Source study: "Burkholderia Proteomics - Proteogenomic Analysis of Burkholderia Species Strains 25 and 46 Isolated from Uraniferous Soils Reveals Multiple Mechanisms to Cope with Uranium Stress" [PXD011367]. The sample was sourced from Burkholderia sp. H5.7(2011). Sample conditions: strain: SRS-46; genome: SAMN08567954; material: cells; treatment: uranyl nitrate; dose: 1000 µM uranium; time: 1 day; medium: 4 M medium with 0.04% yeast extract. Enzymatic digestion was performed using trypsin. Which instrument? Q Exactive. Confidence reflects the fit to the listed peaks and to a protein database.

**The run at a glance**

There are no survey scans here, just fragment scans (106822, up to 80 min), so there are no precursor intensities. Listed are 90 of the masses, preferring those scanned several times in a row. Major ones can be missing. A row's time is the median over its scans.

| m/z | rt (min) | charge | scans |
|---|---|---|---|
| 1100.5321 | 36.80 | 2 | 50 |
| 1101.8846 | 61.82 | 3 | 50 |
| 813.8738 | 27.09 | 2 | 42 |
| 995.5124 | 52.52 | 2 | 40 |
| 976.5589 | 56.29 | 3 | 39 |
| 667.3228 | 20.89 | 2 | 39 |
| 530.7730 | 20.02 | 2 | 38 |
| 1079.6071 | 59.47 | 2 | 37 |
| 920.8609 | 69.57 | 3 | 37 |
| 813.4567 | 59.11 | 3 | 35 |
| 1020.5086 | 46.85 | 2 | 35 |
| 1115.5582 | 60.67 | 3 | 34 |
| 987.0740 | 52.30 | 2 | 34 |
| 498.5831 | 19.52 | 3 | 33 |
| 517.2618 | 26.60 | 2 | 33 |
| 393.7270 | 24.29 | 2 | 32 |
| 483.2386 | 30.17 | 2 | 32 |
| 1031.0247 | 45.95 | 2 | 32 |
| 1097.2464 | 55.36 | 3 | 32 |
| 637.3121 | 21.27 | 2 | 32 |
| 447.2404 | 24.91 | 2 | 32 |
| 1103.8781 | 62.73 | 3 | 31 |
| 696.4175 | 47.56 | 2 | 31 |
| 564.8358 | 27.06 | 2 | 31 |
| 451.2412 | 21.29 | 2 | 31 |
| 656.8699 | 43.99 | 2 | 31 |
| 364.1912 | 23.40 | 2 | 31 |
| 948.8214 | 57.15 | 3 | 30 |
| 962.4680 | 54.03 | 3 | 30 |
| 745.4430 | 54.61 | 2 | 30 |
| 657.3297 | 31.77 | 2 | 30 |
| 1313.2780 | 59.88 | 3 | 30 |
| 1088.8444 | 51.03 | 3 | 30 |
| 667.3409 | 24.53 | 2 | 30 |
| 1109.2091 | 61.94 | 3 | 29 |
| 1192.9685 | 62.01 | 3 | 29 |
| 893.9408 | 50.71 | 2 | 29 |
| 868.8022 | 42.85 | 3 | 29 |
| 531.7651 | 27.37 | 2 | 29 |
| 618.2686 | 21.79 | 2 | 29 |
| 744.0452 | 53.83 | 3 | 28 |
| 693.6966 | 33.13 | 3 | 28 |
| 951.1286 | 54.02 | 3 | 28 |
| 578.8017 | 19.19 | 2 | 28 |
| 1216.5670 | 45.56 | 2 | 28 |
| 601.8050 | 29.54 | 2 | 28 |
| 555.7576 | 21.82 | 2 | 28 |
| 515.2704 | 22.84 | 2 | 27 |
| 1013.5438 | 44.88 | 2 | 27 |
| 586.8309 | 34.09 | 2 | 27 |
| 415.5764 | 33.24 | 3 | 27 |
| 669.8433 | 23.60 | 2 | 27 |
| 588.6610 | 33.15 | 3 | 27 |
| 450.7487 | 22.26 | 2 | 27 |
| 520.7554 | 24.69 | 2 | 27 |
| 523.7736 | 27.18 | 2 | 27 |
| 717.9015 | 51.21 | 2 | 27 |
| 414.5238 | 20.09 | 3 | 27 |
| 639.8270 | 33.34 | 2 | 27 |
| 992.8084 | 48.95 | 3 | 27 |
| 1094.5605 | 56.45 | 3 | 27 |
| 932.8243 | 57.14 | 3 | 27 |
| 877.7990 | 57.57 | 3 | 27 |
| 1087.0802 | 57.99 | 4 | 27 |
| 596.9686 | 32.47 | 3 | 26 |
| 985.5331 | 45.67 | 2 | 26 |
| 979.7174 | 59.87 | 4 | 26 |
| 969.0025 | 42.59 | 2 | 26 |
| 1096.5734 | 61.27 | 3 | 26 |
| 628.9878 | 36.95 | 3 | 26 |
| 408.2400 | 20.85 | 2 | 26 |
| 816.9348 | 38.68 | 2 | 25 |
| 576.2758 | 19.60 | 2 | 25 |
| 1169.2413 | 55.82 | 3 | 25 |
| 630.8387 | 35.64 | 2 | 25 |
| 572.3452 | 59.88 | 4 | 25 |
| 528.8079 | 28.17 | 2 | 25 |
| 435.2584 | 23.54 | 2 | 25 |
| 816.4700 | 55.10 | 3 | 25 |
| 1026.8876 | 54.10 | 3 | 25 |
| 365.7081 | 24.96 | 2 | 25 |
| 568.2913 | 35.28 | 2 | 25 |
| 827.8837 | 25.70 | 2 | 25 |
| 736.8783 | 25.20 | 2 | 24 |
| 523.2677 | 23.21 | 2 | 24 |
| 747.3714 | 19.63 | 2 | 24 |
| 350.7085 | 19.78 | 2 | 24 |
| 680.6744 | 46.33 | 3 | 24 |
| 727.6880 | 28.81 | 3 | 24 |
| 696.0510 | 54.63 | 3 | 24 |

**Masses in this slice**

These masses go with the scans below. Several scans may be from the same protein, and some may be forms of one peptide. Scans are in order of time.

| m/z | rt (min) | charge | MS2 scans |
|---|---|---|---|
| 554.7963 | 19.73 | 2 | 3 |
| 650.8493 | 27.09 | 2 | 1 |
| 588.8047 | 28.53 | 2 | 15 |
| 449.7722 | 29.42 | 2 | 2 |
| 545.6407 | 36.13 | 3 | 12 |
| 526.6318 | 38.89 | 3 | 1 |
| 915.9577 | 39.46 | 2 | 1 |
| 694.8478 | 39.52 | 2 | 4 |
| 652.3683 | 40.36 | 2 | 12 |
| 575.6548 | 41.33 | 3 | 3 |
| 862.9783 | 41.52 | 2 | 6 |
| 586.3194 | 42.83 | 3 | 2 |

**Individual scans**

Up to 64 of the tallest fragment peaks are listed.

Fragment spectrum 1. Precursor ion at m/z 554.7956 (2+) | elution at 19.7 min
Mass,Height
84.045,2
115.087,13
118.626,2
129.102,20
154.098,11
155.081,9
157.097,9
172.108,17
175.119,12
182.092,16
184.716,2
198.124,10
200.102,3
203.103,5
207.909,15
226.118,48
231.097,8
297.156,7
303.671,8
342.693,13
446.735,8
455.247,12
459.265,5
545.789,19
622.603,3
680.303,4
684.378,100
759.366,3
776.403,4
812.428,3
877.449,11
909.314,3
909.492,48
ID: QAPQPQAAAAR
Confidence in the match: 0.99
From: Protein-glutamate methylesterase/protein-glutamine glutaminase (cheB, A0A1B4LE76, Burkholderia ubonensis)
Explained peaks: 84.045 imm. Q-NH3, 172.108 a2, 175.119 y1, 182.092 b2-H2O, 198.124 internal PQ-CO, 200.102 b2, 226.118 internal PQ, 297.156 b3, 342.693 y7++, 446.735 y9-NH3++, 455.247 y9++, 459.265 y5, 545.789 precursor-H2O++, 684.378 y7, 812.428 y8, 909.492 y9

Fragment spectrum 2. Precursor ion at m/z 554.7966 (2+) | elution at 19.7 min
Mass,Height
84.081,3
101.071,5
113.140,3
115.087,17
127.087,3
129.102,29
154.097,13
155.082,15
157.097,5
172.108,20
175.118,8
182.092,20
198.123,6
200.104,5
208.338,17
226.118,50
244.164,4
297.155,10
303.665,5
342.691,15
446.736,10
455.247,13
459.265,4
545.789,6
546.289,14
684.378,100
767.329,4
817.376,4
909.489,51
The same precursor as scan 1 and at about the same time. Recurring here: scan 1's b2, b3, y1, y5, y7, y7++, y9 and y9++.
ID: QAPQPQAAAAR
Confidence in the match: 0.99
From: Protein-glutamate methylesterase/protein-glutamine glutaminase (cheB, A0A1B4LE76, Burkholderia ubonensis)
Explained peaks: 101.071 a1, 172.108 a2, 175.118 y1, 182.092 b2-H2O, 198.123 internal PQ-CO, 200.104 b2, 226.118 internal PQ, 297.155 b3, 342.691 y7++, 446.736 y9-NH3++, 455.247 y9++, 459.265 y5, 545.789 precursor-H2O++, 546.289 precursor-NH3++, 684.378 y7, 909.489 y9

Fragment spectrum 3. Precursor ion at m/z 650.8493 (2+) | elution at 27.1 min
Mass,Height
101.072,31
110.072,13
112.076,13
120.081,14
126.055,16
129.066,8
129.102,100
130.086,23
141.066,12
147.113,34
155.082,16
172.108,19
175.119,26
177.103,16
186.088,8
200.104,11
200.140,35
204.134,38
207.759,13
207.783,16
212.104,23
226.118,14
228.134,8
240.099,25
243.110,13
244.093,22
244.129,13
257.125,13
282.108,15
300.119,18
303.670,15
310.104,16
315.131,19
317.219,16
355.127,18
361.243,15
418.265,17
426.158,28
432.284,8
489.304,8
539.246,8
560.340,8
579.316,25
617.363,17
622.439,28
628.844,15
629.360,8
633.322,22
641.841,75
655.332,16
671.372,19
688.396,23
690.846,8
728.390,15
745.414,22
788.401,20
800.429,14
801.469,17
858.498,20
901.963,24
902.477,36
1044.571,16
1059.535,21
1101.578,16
ID: no peptide assigned

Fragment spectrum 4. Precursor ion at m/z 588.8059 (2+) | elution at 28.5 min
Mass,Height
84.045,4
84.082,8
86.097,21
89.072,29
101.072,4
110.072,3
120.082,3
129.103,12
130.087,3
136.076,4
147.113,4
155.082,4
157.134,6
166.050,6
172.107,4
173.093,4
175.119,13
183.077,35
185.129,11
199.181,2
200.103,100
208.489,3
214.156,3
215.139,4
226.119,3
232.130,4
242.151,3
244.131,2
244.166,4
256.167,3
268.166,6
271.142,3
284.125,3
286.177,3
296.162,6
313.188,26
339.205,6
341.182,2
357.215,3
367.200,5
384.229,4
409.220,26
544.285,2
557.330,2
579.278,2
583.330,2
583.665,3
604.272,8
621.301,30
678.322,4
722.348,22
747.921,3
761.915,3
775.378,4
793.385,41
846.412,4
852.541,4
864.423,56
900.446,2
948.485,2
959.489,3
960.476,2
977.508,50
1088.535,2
ID: AQLAATPDAYR
Confidence in the match: 0.99
From: Transposase (WI38_27675, A0A117YC94, Burkholderia ubonensis)
Explained peaks: 84.045 imm. Q-NH3, 86.097 imm. L/I, 101.072 imm. Q, 136.076 imm. Y, 155.082 internal AT-H2O, 157.134 internal LA-CO, 172.107 a2, 173.093 internal AT, 175.119 y1, 183.077 b2-NH3, 185.129 internal LA, 200.103 b2, 214.156 internal QL-CO, 226.119 internal AAT-H2O, 242.151 internal QL, 244.131 internal AAT, 256.167 internal LAA, 284.125 internal PDA, 296.162 b3-NH3, 313.188 b3, 341.182 internal AATP, 357.215 internal LAAT, 367.200 b4-NH3, 384.229 b4, 409.220 y3, 544.285 y10-H2O++, 604.272 y5-NH3, 621.301 y5, 722.348 y6, 775.378 y7-H2O, 793.385 y7, 846.412 y8-H2O, 864.423 y8, 959.489 y9-H2O, 960.476 y9-NH3, 977.508 y9, 1088.535 y10-NH3

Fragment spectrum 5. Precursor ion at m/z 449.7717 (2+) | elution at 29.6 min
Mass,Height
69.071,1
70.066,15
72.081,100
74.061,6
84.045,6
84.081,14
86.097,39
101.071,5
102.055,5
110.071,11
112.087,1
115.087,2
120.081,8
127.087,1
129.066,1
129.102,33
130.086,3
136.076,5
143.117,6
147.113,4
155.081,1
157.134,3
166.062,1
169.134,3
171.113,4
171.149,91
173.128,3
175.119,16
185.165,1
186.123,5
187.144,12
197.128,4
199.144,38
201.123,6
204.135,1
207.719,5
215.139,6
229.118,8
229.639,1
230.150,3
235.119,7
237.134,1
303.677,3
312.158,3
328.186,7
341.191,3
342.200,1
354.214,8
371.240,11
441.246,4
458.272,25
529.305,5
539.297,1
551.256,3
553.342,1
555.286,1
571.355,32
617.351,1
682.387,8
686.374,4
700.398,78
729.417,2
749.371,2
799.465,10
ID: VVELSPVR
Confidence in the match: 0.99
From: Transposase (WI38_27675, A0A117YC94, Burkholderia ubonensis)
Explained peaks: 70.066 imm. P, 72.081 imm. V, 84.045 imm. E-H2O, 86.097 imm. L/I, 102.055 imm. E, 112.087 imm. R-NH3, 169.134 internal PV-CO, 171.149 a2, 173.128 internal LS-CO, 175.119 y1, 197.128 internal PV, 199.144 b2, 201.123 internal LS, 229.118 internal VE, 229.639 y4++, 328.186 b3, 342.200 internal VEL, 354.214 y3-NH3, 371.240 y3, 441.246 y4-NH3, 458.272 y4, 553.342 y5-H2O, 571.355 y5, 682.387 y6-H2O, 700.398 y6, 799.465 y7

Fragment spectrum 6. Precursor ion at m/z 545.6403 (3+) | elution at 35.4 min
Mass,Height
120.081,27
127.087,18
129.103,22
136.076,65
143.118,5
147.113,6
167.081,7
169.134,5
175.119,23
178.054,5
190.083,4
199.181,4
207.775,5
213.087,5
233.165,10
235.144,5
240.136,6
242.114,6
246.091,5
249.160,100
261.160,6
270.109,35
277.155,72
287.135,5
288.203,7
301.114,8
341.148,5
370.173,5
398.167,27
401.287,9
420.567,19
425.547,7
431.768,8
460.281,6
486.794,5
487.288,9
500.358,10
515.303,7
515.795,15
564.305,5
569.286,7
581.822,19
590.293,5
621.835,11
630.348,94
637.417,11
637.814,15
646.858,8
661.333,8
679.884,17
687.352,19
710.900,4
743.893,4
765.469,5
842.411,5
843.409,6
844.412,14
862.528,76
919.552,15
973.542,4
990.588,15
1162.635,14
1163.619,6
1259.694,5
ID: LYVPD[Carbamidomethyl]QPQHVILR
Confidence in the match: 0.90
From: Transposase (WI38_27675, A0A117YC94, Burkholderia ubonensis)
Explained peaks: 136.076 imm. Y, 175.119 y1, 242.114 internal PD[Carbamidomethyl]-CO, 249.160 a2, 270.109 internal PD[Carbamidomethyl], 277.155 b2, 288.203 y2, 301.114 internal D[Carbamidomethyl]Q, 398.167 internal PD[Carbamidomethyl]Q, 401.287 y3, 420.567 y10+++, 431.768 y7++, 487.288 y8-NH3++, 500.358 y4, 581.822 y9++, 621.835 y10-NH3++, 630.348 y10++, 637.417 y5, 679.884 y11++, 765.469 y6, 862.528 y7, 990.588 y8, 1162.635 y9, 1259.694 y10

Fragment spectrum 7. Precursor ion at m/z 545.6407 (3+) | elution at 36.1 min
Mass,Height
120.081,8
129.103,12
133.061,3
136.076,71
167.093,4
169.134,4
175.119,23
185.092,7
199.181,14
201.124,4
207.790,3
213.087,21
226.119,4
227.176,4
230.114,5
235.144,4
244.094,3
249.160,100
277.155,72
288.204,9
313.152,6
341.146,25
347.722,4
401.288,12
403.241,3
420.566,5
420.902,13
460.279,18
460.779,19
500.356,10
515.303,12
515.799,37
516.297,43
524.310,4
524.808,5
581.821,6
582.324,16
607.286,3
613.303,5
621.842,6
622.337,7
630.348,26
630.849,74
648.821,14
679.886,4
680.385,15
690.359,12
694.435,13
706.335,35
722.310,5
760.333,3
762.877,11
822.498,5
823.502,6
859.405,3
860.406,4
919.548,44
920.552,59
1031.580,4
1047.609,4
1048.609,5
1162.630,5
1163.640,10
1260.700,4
Same precursor as scan 6. A modification may sit on another residue here, which would move the fragments between the two sites. Shared peaks include scan 6's y2, y3, y4, y9, y9++, y10++, y10+++ and y11++.
ID: LYVPDQPQH[Carbamidomethyl]VILR
Confidence in the match: 0.90
From: Transposase (WI38_27675, A0A117YC94, Burkholderia ubonensis)
Explained peaks: 136.076 imm. Y, 175.119 y1, 185.092 internal PD-CO, 199.181 internal IL-CO, 213.087 internal PD, 226.119 internal QP, 227.176 internal IL, 244.094 internal DQ, 249.160 a2, 277.155 b2, 288.204 y2, 341.146 internal PDQ, 347.722 y5++, 401.288 y3, 403.241 y6-NH3++, 420.566 y10+++, 460.279 y7++, 460.779 y7++ iso1, 500.356 y4, 515.799 y8-NH3++, 516.297 y8-NH3++ iso1, 524.310 y8++, 524.808 y8++ iso1, 581.821 y9++, 630.348 y10++, 679.886 y11++, 694.435 y5, 822.498 y6, 823.502 y6 iso1, 919.548 y7, 1047.609 y8, 1162.630 y9

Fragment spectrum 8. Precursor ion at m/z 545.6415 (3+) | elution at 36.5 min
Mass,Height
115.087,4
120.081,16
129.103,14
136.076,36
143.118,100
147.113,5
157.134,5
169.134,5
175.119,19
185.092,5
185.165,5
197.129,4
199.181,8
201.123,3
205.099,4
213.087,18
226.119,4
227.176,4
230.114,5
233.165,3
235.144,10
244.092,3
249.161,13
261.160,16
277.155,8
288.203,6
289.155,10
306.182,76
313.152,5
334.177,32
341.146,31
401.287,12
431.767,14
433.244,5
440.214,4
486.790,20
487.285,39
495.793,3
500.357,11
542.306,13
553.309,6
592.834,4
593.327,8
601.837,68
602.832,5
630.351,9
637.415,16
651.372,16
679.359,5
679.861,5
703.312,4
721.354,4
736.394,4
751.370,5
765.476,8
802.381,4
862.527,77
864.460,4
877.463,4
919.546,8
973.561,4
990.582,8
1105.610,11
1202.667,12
Same precursor as scan 7 and at about the same time. A modification may sit on another residue here, which would move the fragments between the two sites. The peaks in common include scan 7's y1, y2, y3 and y4.
ID: [Carbamidomethyl]-LYVPDQPQHVILR
Confidence in the match: 0.65
From: Transposase (WI38_27675, A0A117YC94, Burkholderia ubonensis), if the peptide is right
Explained peaks: 136.076 imm. Y, 143.118 a1, 169.134 internal VP-CO, 175.119 y1, 185.092 internal PD-CO, 197.129 internal VP, 199.181 internal IL-CO, 213.087 internal PD, 226.119 internal QP, 227.176 internal IL, 244.092 internal DQ, 288.203 y2, 306.182 a2, 334.177 b2, 341.146 internal PDQ, 401.287 y3, 431.767 y7++, 433.244 b3, 440.214 internal VPDQ, 487.285 y8-NH3++, 495.793 y8++, 500.357 y4, 553.309 y9++, 592.834 y10-H2O++, 593.327 y10-NH3++, 601.837 y10++, 637.415 y5, 651.372 y11++, 703.312 internal PDQPQH, 765.476 y6, 862.527 y7, 973.561 y8-NH3, 990.582 y8, 1105.610 y9, 1202.667 y10

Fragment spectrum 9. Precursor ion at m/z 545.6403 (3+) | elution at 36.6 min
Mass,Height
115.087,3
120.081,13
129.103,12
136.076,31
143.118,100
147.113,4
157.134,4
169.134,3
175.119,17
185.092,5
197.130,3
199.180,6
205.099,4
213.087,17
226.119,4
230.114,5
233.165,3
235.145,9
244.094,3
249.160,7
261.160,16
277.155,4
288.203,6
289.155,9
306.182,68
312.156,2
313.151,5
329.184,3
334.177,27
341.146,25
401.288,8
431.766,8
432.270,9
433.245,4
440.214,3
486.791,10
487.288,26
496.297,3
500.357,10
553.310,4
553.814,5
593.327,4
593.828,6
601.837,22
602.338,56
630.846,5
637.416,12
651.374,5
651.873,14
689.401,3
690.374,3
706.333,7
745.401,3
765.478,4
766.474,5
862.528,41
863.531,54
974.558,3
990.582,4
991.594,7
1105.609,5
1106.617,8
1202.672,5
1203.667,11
The same precursor as scan 6. A modification may sit on another residue here, which would move the fragments between the two sites. Recurring here: that scan's y2, y3, y4, y5, y6, y7, y7++ and y8.
ID: [Carbamidomethyl]-LYVPDQPQHVILR
Confidence in the match: 0.65
From: Transposase (WI38_27675, A0A117YC94, Burkholderia ubonensis), if the peptide is right
Explained peaks: 136.076 imm. Y, 143.118 a1, 169.134 internal VP-CO, 175.119 y1, 185.092 internal PD-CO, 197.130 internal VP, 213.087 internal PD, 226.119 internal QP, 244.094 internal DQ, 288.203 y2, 306.182 a2, 312.156 internal VPD, 334.177 b2, 341.146 internal PDQ, 401.288 y3, 431.766 y7++, 433.245 b3, 440.214 internal VPDQ, 487.288 y8-NH3++, 500.357 y4, 553.310 y9++, 553.814 y9++ iso1, 593.327 y10-NH3++, 593.828 y10-NH3++ iso1, 601.837 y10++, 637.416 y5, 651.374 y11++, 765.478 y6, 862.528 y7, 990.582 y8, 1105.609 y9, 1202.672 y10

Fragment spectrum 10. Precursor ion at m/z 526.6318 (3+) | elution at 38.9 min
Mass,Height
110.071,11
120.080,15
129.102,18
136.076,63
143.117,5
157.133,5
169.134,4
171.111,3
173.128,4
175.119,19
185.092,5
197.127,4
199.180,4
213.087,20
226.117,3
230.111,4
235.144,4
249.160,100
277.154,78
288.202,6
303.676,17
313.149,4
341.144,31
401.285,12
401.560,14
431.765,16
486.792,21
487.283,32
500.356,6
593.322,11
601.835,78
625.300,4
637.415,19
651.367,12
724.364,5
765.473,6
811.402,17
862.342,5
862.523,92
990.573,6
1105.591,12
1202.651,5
Compared with scan 6, this peptide measures about 57.03 Da lighter. Shared peaks include that scan's y2, y3, y4, y5, y6, y7, y7++ and y8. Moved by the same mass, divided by the ion's charge: scan 6's y10 to 1202.651, y10++ to 601.835, y10+++ to 401.560, y11++ to 651.367.
ID: LYVPDQPQHVILR
Confidence in the match: 0.99
From: Transposase (WI38_27675, A0A117YC94, Burkholderia ubonensis)
Explained peaks: 110.071 imm. H, 136.076 imm. Y, 169.134 internal VP-CO, 175.119 y1, 185.092 internal PD-CO, 197.127 internal VP, 213.087 internal PD, 226.117 internal QP, 249.160 a2, 277.154 b2, 288.202 y2, 341.144 internal PDQ, 401.285 y3, 401.560 y10+++, 431.765 y7++, 487.283 y8-NH3++, 500.356 y4, 593.322 y10-NH3++, 601.835 y10++, 637.415 y5, 651.367 y11++, 765.473 y6, 862.523 y7, 990.573 y8, 1202.651 y10

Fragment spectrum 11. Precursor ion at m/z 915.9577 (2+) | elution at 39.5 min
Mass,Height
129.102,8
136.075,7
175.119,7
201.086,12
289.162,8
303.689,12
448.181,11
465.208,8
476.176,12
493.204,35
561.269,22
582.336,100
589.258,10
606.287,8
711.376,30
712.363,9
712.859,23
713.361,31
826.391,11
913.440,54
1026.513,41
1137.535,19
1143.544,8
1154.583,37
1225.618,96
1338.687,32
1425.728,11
ID: SGANYIAQLSDEPPVNR
Confidence in the match: 0.99
From: Protein-glutamate methylesterase/protein-glutamine glutaminase (cheB, A0A1B4LE76, Burkholderia ubonensis)
Explained peaks: 136.075 imm. Y, 175.119 y1, 289.162 y2, 465.208 a5, 476.176 b5-NH3, 493.204 b5, 582.336 y5, 589.258 b6-NH3, 606.287 b6, 711.376 y6, 913.440 y8, 1026.513 y9, 1154.583 y10, 1225.618 y11, 1338.687 y12

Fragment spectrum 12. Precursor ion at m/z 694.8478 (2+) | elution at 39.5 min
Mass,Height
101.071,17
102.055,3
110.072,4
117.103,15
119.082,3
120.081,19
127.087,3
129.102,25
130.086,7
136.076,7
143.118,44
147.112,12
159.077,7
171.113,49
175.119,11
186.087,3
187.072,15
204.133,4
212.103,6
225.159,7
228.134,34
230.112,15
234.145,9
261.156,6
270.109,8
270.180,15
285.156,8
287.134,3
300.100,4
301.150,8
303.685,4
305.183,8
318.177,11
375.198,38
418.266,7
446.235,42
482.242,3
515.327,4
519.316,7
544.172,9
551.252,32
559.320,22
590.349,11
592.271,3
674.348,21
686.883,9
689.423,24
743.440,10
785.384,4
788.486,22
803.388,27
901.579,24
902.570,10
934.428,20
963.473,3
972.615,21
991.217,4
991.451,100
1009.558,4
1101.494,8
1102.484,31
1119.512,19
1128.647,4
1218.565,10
ID: GIVQGMEDIAGGGGK
Confidence in the match: 0.99
From: Elongation factor G (fusA, A0AAQ0FG70, Burkholderia cepacia)
Explained peaks: 101.071 imm. Q, 102.055 imm. E, 129.102 y1-H2O, 130.086 y1-NH3, 143.118 a2, 147.112 y1, 171.113 b2, 186.087 internal QG, 204.133 y2, 228.134 internal VQ, 261.156 y3, 270.180 b3, 285.156 internal VQG, 301.150 y4-NH3, 318.177 y4, 375.198 y5, 446.235 y6, 551.252 y12-H2O++, 559.320 y7, 674.348 y8, 785.384 y9-H2O, 803.388 y9, 934.428 y10, 991.451 y11, 1101.494 y12-H2O, 1102.484 y12-NH3, 1119.512 y12, 1218.565 y13
Likely interfering peptide: GETQALVVATLGTK (2+), giving 187.072 b2, 305.183 y3, 418.266 y4, 519.316 y5, 590.349 y6, 689.423 y7, 788.486 y8

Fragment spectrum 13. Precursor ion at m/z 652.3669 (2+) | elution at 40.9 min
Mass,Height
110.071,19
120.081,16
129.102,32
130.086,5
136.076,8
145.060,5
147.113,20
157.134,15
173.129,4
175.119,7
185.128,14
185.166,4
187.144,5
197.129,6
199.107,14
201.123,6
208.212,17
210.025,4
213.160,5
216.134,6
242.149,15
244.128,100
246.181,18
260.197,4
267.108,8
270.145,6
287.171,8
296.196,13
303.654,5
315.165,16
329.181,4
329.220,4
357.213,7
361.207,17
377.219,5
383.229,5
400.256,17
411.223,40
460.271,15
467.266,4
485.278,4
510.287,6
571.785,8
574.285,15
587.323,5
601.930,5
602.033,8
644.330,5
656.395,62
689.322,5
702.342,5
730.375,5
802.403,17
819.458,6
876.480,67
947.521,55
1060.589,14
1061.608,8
ID: SGVLAGYPVVDVK
Confidence in the match: 0.99
From: Elongation factor G (fusA, A0AAQ0FG70, Burkholderia cepacia)
Explained peaks: 129.102 y1-H2O, 130.086 y1-NH3, 136.076 imm. Y, 145.060 b2, 147.113 y1, 157.134 internal LA-CO, 185.128 internal LA, 185.166 internal VL-CO, 197.129 internal PV, 213.160 internal VL, 216.134 a3, 242.149 internal LAG, 244.128 b3, 246.181 y2, 296.196 internal PVV, 329.220 a4, 357.213 b4, 361.207 y3, 411.223 internal PVVD, 460.271 y4, 467.266 b6-H2O, 510.287 internal PVVDV, 656.395 y6, 819.458 y7, 876.480 y8, 947.521 y9, 1060.589 y10

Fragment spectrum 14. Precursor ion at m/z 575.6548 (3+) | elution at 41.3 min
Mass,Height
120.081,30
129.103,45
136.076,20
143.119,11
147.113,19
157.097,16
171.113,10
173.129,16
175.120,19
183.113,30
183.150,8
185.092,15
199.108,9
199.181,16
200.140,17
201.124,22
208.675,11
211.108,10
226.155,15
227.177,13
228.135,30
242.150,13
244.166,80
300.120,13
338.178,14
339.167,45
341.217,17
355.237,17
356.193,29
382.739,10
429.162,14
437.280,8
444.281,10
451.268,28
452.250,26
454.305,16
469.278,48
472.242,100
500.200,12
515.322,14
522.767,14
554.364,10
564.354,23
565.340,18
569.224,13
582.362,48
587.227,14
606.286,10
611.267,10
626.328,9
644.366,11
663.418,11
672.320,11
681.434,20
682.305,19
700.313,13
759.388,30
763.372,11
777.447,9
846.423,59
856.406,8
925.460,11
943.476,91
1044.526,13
ID: QVQLLVTPSDEASLPK
Confidence in the match: 0.99
From: Transposase (WI38_27675, A0A117YC94, Burkholderia ubonensis)
Explained peaks: 129.103 y1-H2O, 147.113 y1, 157.097 internal PS-CO, 171.113 internal TP-CO, 173.129 internal VT-CO, 183.113 internal VT-H2O, 185.092 internal PS, 199.108 internal TP, 199.181 internal LL-CO, 200.140 a2, 201.124 internal VT, 211.108 b2-NH3, 226.155 y2-H2O, 227.177 internal LL, 228.135 b2, 242.150 internal QL, 244.166 y2, 300.120 internal PSD, 339.167 b3-NH3, 341.217 internal VQL, 355.237 internal QLL, 356.193 b3, 429.162 internal PSDE, 444.281 y4, 451.268 b4-H2O, 452.250 b4-NH3, 454.305 internal VQLL, 469.278 b4, 472.242 y9++, 500.200 internal PSDEA, 515.322 y5, 522.767 y10++, 554.364 a5, 564.354 b5-H2O, 565.340 b5-NH3, 582.362 b5, 644.366 y6, 663.418 b6-H2O, 681.434 b6, 759.388 y7, 846.423 y8, 925.460 y9-H2O, 943.476 y9, 1044.526 y10

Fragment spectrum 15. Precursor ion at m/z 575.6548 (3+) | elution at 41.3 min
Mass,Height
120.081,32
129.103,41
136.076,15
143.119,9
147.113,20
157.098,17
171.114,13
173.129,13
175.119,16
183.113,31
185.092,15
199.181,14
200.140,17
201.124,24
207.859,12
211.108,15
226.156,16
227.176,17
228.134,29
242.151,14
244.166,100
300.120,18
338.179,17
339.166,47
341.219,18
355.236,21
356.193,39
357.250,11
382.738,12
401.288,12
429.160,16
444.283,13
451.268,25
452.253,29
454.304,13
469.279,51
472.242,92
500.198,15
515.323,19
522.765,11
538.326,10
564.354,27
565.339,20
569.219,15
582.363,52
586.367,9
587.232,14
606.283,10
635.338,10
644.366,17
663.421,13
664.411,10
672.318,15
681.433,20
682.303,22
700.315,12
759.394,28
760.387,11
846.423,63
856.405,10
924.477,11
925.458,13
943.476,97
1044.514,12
The same precursor as scan 14 and at about the same time. Recurring here: that scan's y5, y6, y7, y8, y9, y9++, y10 and y10++.
ID: QVQLLVTPSDEASLPK
Confidence in the match: 0.99
From: Transposase (WI38_27675, A0A117YC94, Burkholderia ubonensis)
Explained peaks: 129.103 y1-H2O, 147.113 y1, 157.098 internal PS-CO, 173.129 internal VT-CO, 183.113 internal VT-H2O, 185.092 internal PS, 199.181 internal LL-CO, 200.140 a2, 201.124 internal VT, 211.108 b2-NH3, 226.156 y2-H2O, 227.176 internal LL, 228.134 b2, 242.151 internal QL, 244.166 y2, 300.120 internal PSD, 338.179 b3-H2O, 339.166 b3-NH3, 341.219 internal VQL, 355.236 internal QLL, 356.193 b3, 357.250 y3, 429.160 internal PSDE, 444.283 y4, 451.268 b4-H2O, 452.253 b4-NH3, 454.304 internal VQLL, 469.279 b4, 472.242 y9++, 500.198 internal PSDEA, 515.323 y5, 522.765 y10++, 564.354 b5-H2O, 565.339 b5-NH3, 582.363 b5, 587.232 internal PSDEAS, 644.366 y6, 663.421 b6-H2O, 664.411 b6-NH3, 681.433 b6, 759.394 y7, 846.423 y8, 925.458 y9-H2O, 943.476 y9, 1044.514 y10

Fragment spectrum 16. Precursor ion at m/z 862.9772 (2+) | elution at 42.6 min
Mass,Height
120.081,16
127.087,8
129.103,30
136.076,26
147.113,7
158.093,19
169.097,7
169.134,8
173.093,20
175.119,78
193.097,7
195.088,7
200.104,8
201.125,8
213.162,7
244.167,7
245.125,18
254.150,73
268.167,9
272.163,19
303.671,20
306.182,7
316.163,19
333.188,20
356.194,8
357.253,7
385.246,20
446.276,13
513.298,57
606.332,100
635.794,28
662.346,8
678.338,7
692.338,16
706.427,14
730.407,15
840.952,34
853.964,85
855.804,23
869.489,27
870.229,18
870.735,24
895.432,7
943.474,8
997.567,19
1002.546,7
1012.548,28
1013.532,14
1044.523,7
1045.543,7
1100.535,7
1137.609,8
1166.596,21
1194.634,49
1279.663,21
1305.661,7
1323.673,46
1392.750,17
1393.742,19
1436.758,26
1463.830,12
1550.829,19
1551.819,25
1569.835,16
ID: ATVIEGERYFLLASR
Confidence in the match: 0.99
From: Transposase (WI38_27675, A0A117YC94, Burkholderia ubonensis)
Explained peaks: 120.081 imm. F, 136.076 imm. Y, 158.093 y1-NH3, 173.093 b2, 175.119 y1, 201.125 internal TV, 213.162 internal VI, 244.167 a3, 245.125 y2-NH3, 254.150 b3-H2O, 272.163 b3, 316.163 y3-NH3, 333.188 y3, 385.246 b4, 446.276 y4, 513.298 y8++, 606.332 y10++, 662.346 y11-NH3++, 706.427 y6, 853.964 precursor-H2O++, 869.489 y7, 1137.609 y9-NH3, 1166.596 b10, 1194.634 y10-NH3, 1279.663 b11, 1323.673 y11-NH3, 1392.750 b12, 1393.742 b12 iso1, 1436.758 y12-NH3, 1550.829 b14, 1551.819 b14 iso1
Likely interfering peptide: QVQLLVTPSDEASLPK (2+), giving 147.113 y1, 356.194 b3, 357.253 y3, 943.474 y9, 1044.523 y10

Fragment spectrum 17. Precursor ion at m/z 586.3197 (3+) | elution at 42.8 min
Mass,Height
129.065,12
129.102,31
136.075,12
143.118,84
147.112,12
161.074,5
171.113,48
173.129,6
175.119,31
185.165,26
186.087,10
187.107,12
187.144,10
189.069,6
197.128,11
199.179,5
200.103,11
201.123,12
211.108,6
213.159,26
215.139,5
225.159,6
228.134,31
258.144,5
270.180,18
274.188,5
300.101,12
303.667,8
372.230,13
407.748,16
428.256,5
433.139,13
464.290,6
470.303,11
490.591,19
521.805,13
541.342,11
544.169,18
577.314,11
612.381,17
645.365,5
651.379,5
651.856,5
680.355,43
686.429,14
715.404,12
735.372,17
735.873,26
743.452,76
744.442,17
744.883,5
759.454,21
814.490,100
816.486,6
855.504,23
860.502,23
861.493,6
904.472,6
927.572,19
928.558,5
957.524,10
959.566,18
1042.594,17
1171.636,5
Relative to scan 12, the neutral mass is about 368.26 Da heavier. Shared peaks include that scan's b2 and b3. Moved by the same mass: scan 12's y4 to 686.429 (y7 here), y5 to 743.452 (y8 here), y6 to 814.490 (y9 here), y7 to 927.572 (y10 here), y8 to 1042.594 (y11 here).
ID: GIVQGMEDIAGGGGKLVR
Confidence in the match: 0.99
From: Elongation factor G (fusA, A0AAQ0FG70, Burkholderia cepacia)
Explained peaks: 129.065 internal AG, 143.118 a2, 161.074 internal GM-CO, 171.113 b2, 175.119 y1, 185.165 internal IV-CO, 186.087 internal QG, 189.069 internal GM, 213.159 internal IV, 228.134 internal VQ, 270.180 b3, 274.188 y2, 372.230 y8++, 407.748 y9++, 433.139 internal GMED, 464.290 y10++, 521.805 y11++, 577.314 y12-H2O++, 612.381 y6-NH3, 680.355 y14++, 686.429 y7, 735.873 y15-NH3++, 743.452 y8, 814.490 y9, 927.572 y10, 1042.594 y11, 1171.636 y12

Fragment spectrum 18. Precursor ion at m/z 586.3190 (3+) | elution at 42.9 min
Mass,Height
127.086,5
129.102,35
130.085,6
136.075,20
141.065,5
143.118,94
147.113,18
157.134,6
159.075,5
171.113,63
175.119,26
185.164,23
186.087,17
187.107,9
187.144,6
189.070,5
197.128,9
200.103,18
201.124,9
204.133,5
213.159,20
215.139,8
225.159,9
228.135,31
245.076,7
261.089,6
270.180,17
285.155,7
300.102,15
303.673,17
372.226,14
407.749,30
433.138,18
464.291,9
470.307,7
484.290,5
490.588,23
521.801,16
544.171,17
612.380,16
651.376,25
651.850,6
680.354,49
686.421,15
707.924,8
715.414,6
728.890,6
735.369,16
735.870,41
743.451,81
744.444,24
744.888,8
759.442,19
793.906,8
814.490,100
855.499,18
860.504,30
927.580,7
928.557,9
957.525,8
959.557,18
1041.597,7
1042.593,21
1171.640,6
The same precursor as scan 17 and at about the same time. Shared peaks include scan 17's y9, y9++, y10, y10++, y11, y11++, y12 and y14++.
ID: GIVQGMEDIAGGGGKLVR
Confidence in the match: 0.99
From: Elongation factor G (fusA, A0AAQ0FG70, Burkholderia cepacia)
Explained peaks: 143.118 a2, 171.113 b2, 175.119 y1, 185.164 internal IV-CO, 186.087 internal QG, 189.070 internal GM, 213.159 internal IV, 228.135 internal VQ, 245.076 internal ED, 261.089 internal ME, 270.180 b3, 285.155 internal VQG, 372.226 y8++, 407.749 y9++, 433.138 internal GMED, 464.291 y10++, 521.801 y11++, 612.380 y6-NH3, 651.850 y13++, 680.354 y14++, 686.421 y7, 735.369 y15-H2O++, 735.870 y15-NH3++, 743.451 y8, 793.906 y16++, 814.490 y9, 927.580 y10, 1042.593 y11, 1171.640 y12

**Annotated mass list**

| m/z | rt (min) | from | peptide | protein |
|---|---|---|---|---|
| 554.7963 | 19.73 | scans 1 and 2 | QAPQPQAAAAR | cheB |
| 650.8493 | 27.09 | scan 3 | no label | - |
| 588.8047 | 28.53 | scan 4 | AQLAATPDAYR | Transposase (A0A117YC94) |
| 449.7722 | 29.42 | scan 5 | VVELSPVR | Transposase (A0A117YC94) |
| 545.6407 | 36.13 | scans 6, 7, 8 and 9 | LYVPDQPQH[Carbamidomethyl]VILR | Transposase (A0A117YC94) |
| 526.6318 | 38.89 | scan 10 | LYVPDQPQHVILR | Transposase (A0A117YC94) |
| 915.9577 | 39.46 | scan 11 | SGANYIAQLSDEPPVNR | cheB |
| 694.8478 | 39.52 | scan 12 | GIVQGMEDIAGGGGK | fusA |
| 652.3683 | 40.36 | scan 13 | SGVLAGYPVVDVK | fusA |
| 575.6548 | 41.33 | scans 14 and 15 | QVQLLVTPSDEASLPK | Transposase (A0A117YC94) |
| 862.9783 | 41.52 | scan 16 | ATVIEGERYFLLASR | Transposase (A0A117YC94) |
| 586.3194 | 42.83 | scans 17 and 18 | GIVQGMEDIAGGGGKLVR | fusA |

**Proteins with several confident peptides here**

- Scans 1, 2 and 11: 2 peptides of Protein-glutamate methylesterase/protein-glutamine glutaminase (cheB, A0A1B4LE76, Burkholderia ubonensis). These scans cover residues 137-147 and 249-265 of its 361 residues.
- Scans 4, 5, 6, 7, 10, 14, 15 and 16: 5 peptides of Transposase (WI38_27675, A0A117YC94, Burkholderia ubonensis). These scans cover residues 7-19, 60-75 and 105-138 of its 237 residues. Scans 8 and 9 may belong here too.
- Scans 12, 13, 17 and 18: 3 peptides of Elongation factor G (fusA, A0AAQ0FG70, Burkholderia cepacia). These scans cover residues 560-572 and 637-654 of its 703 residues.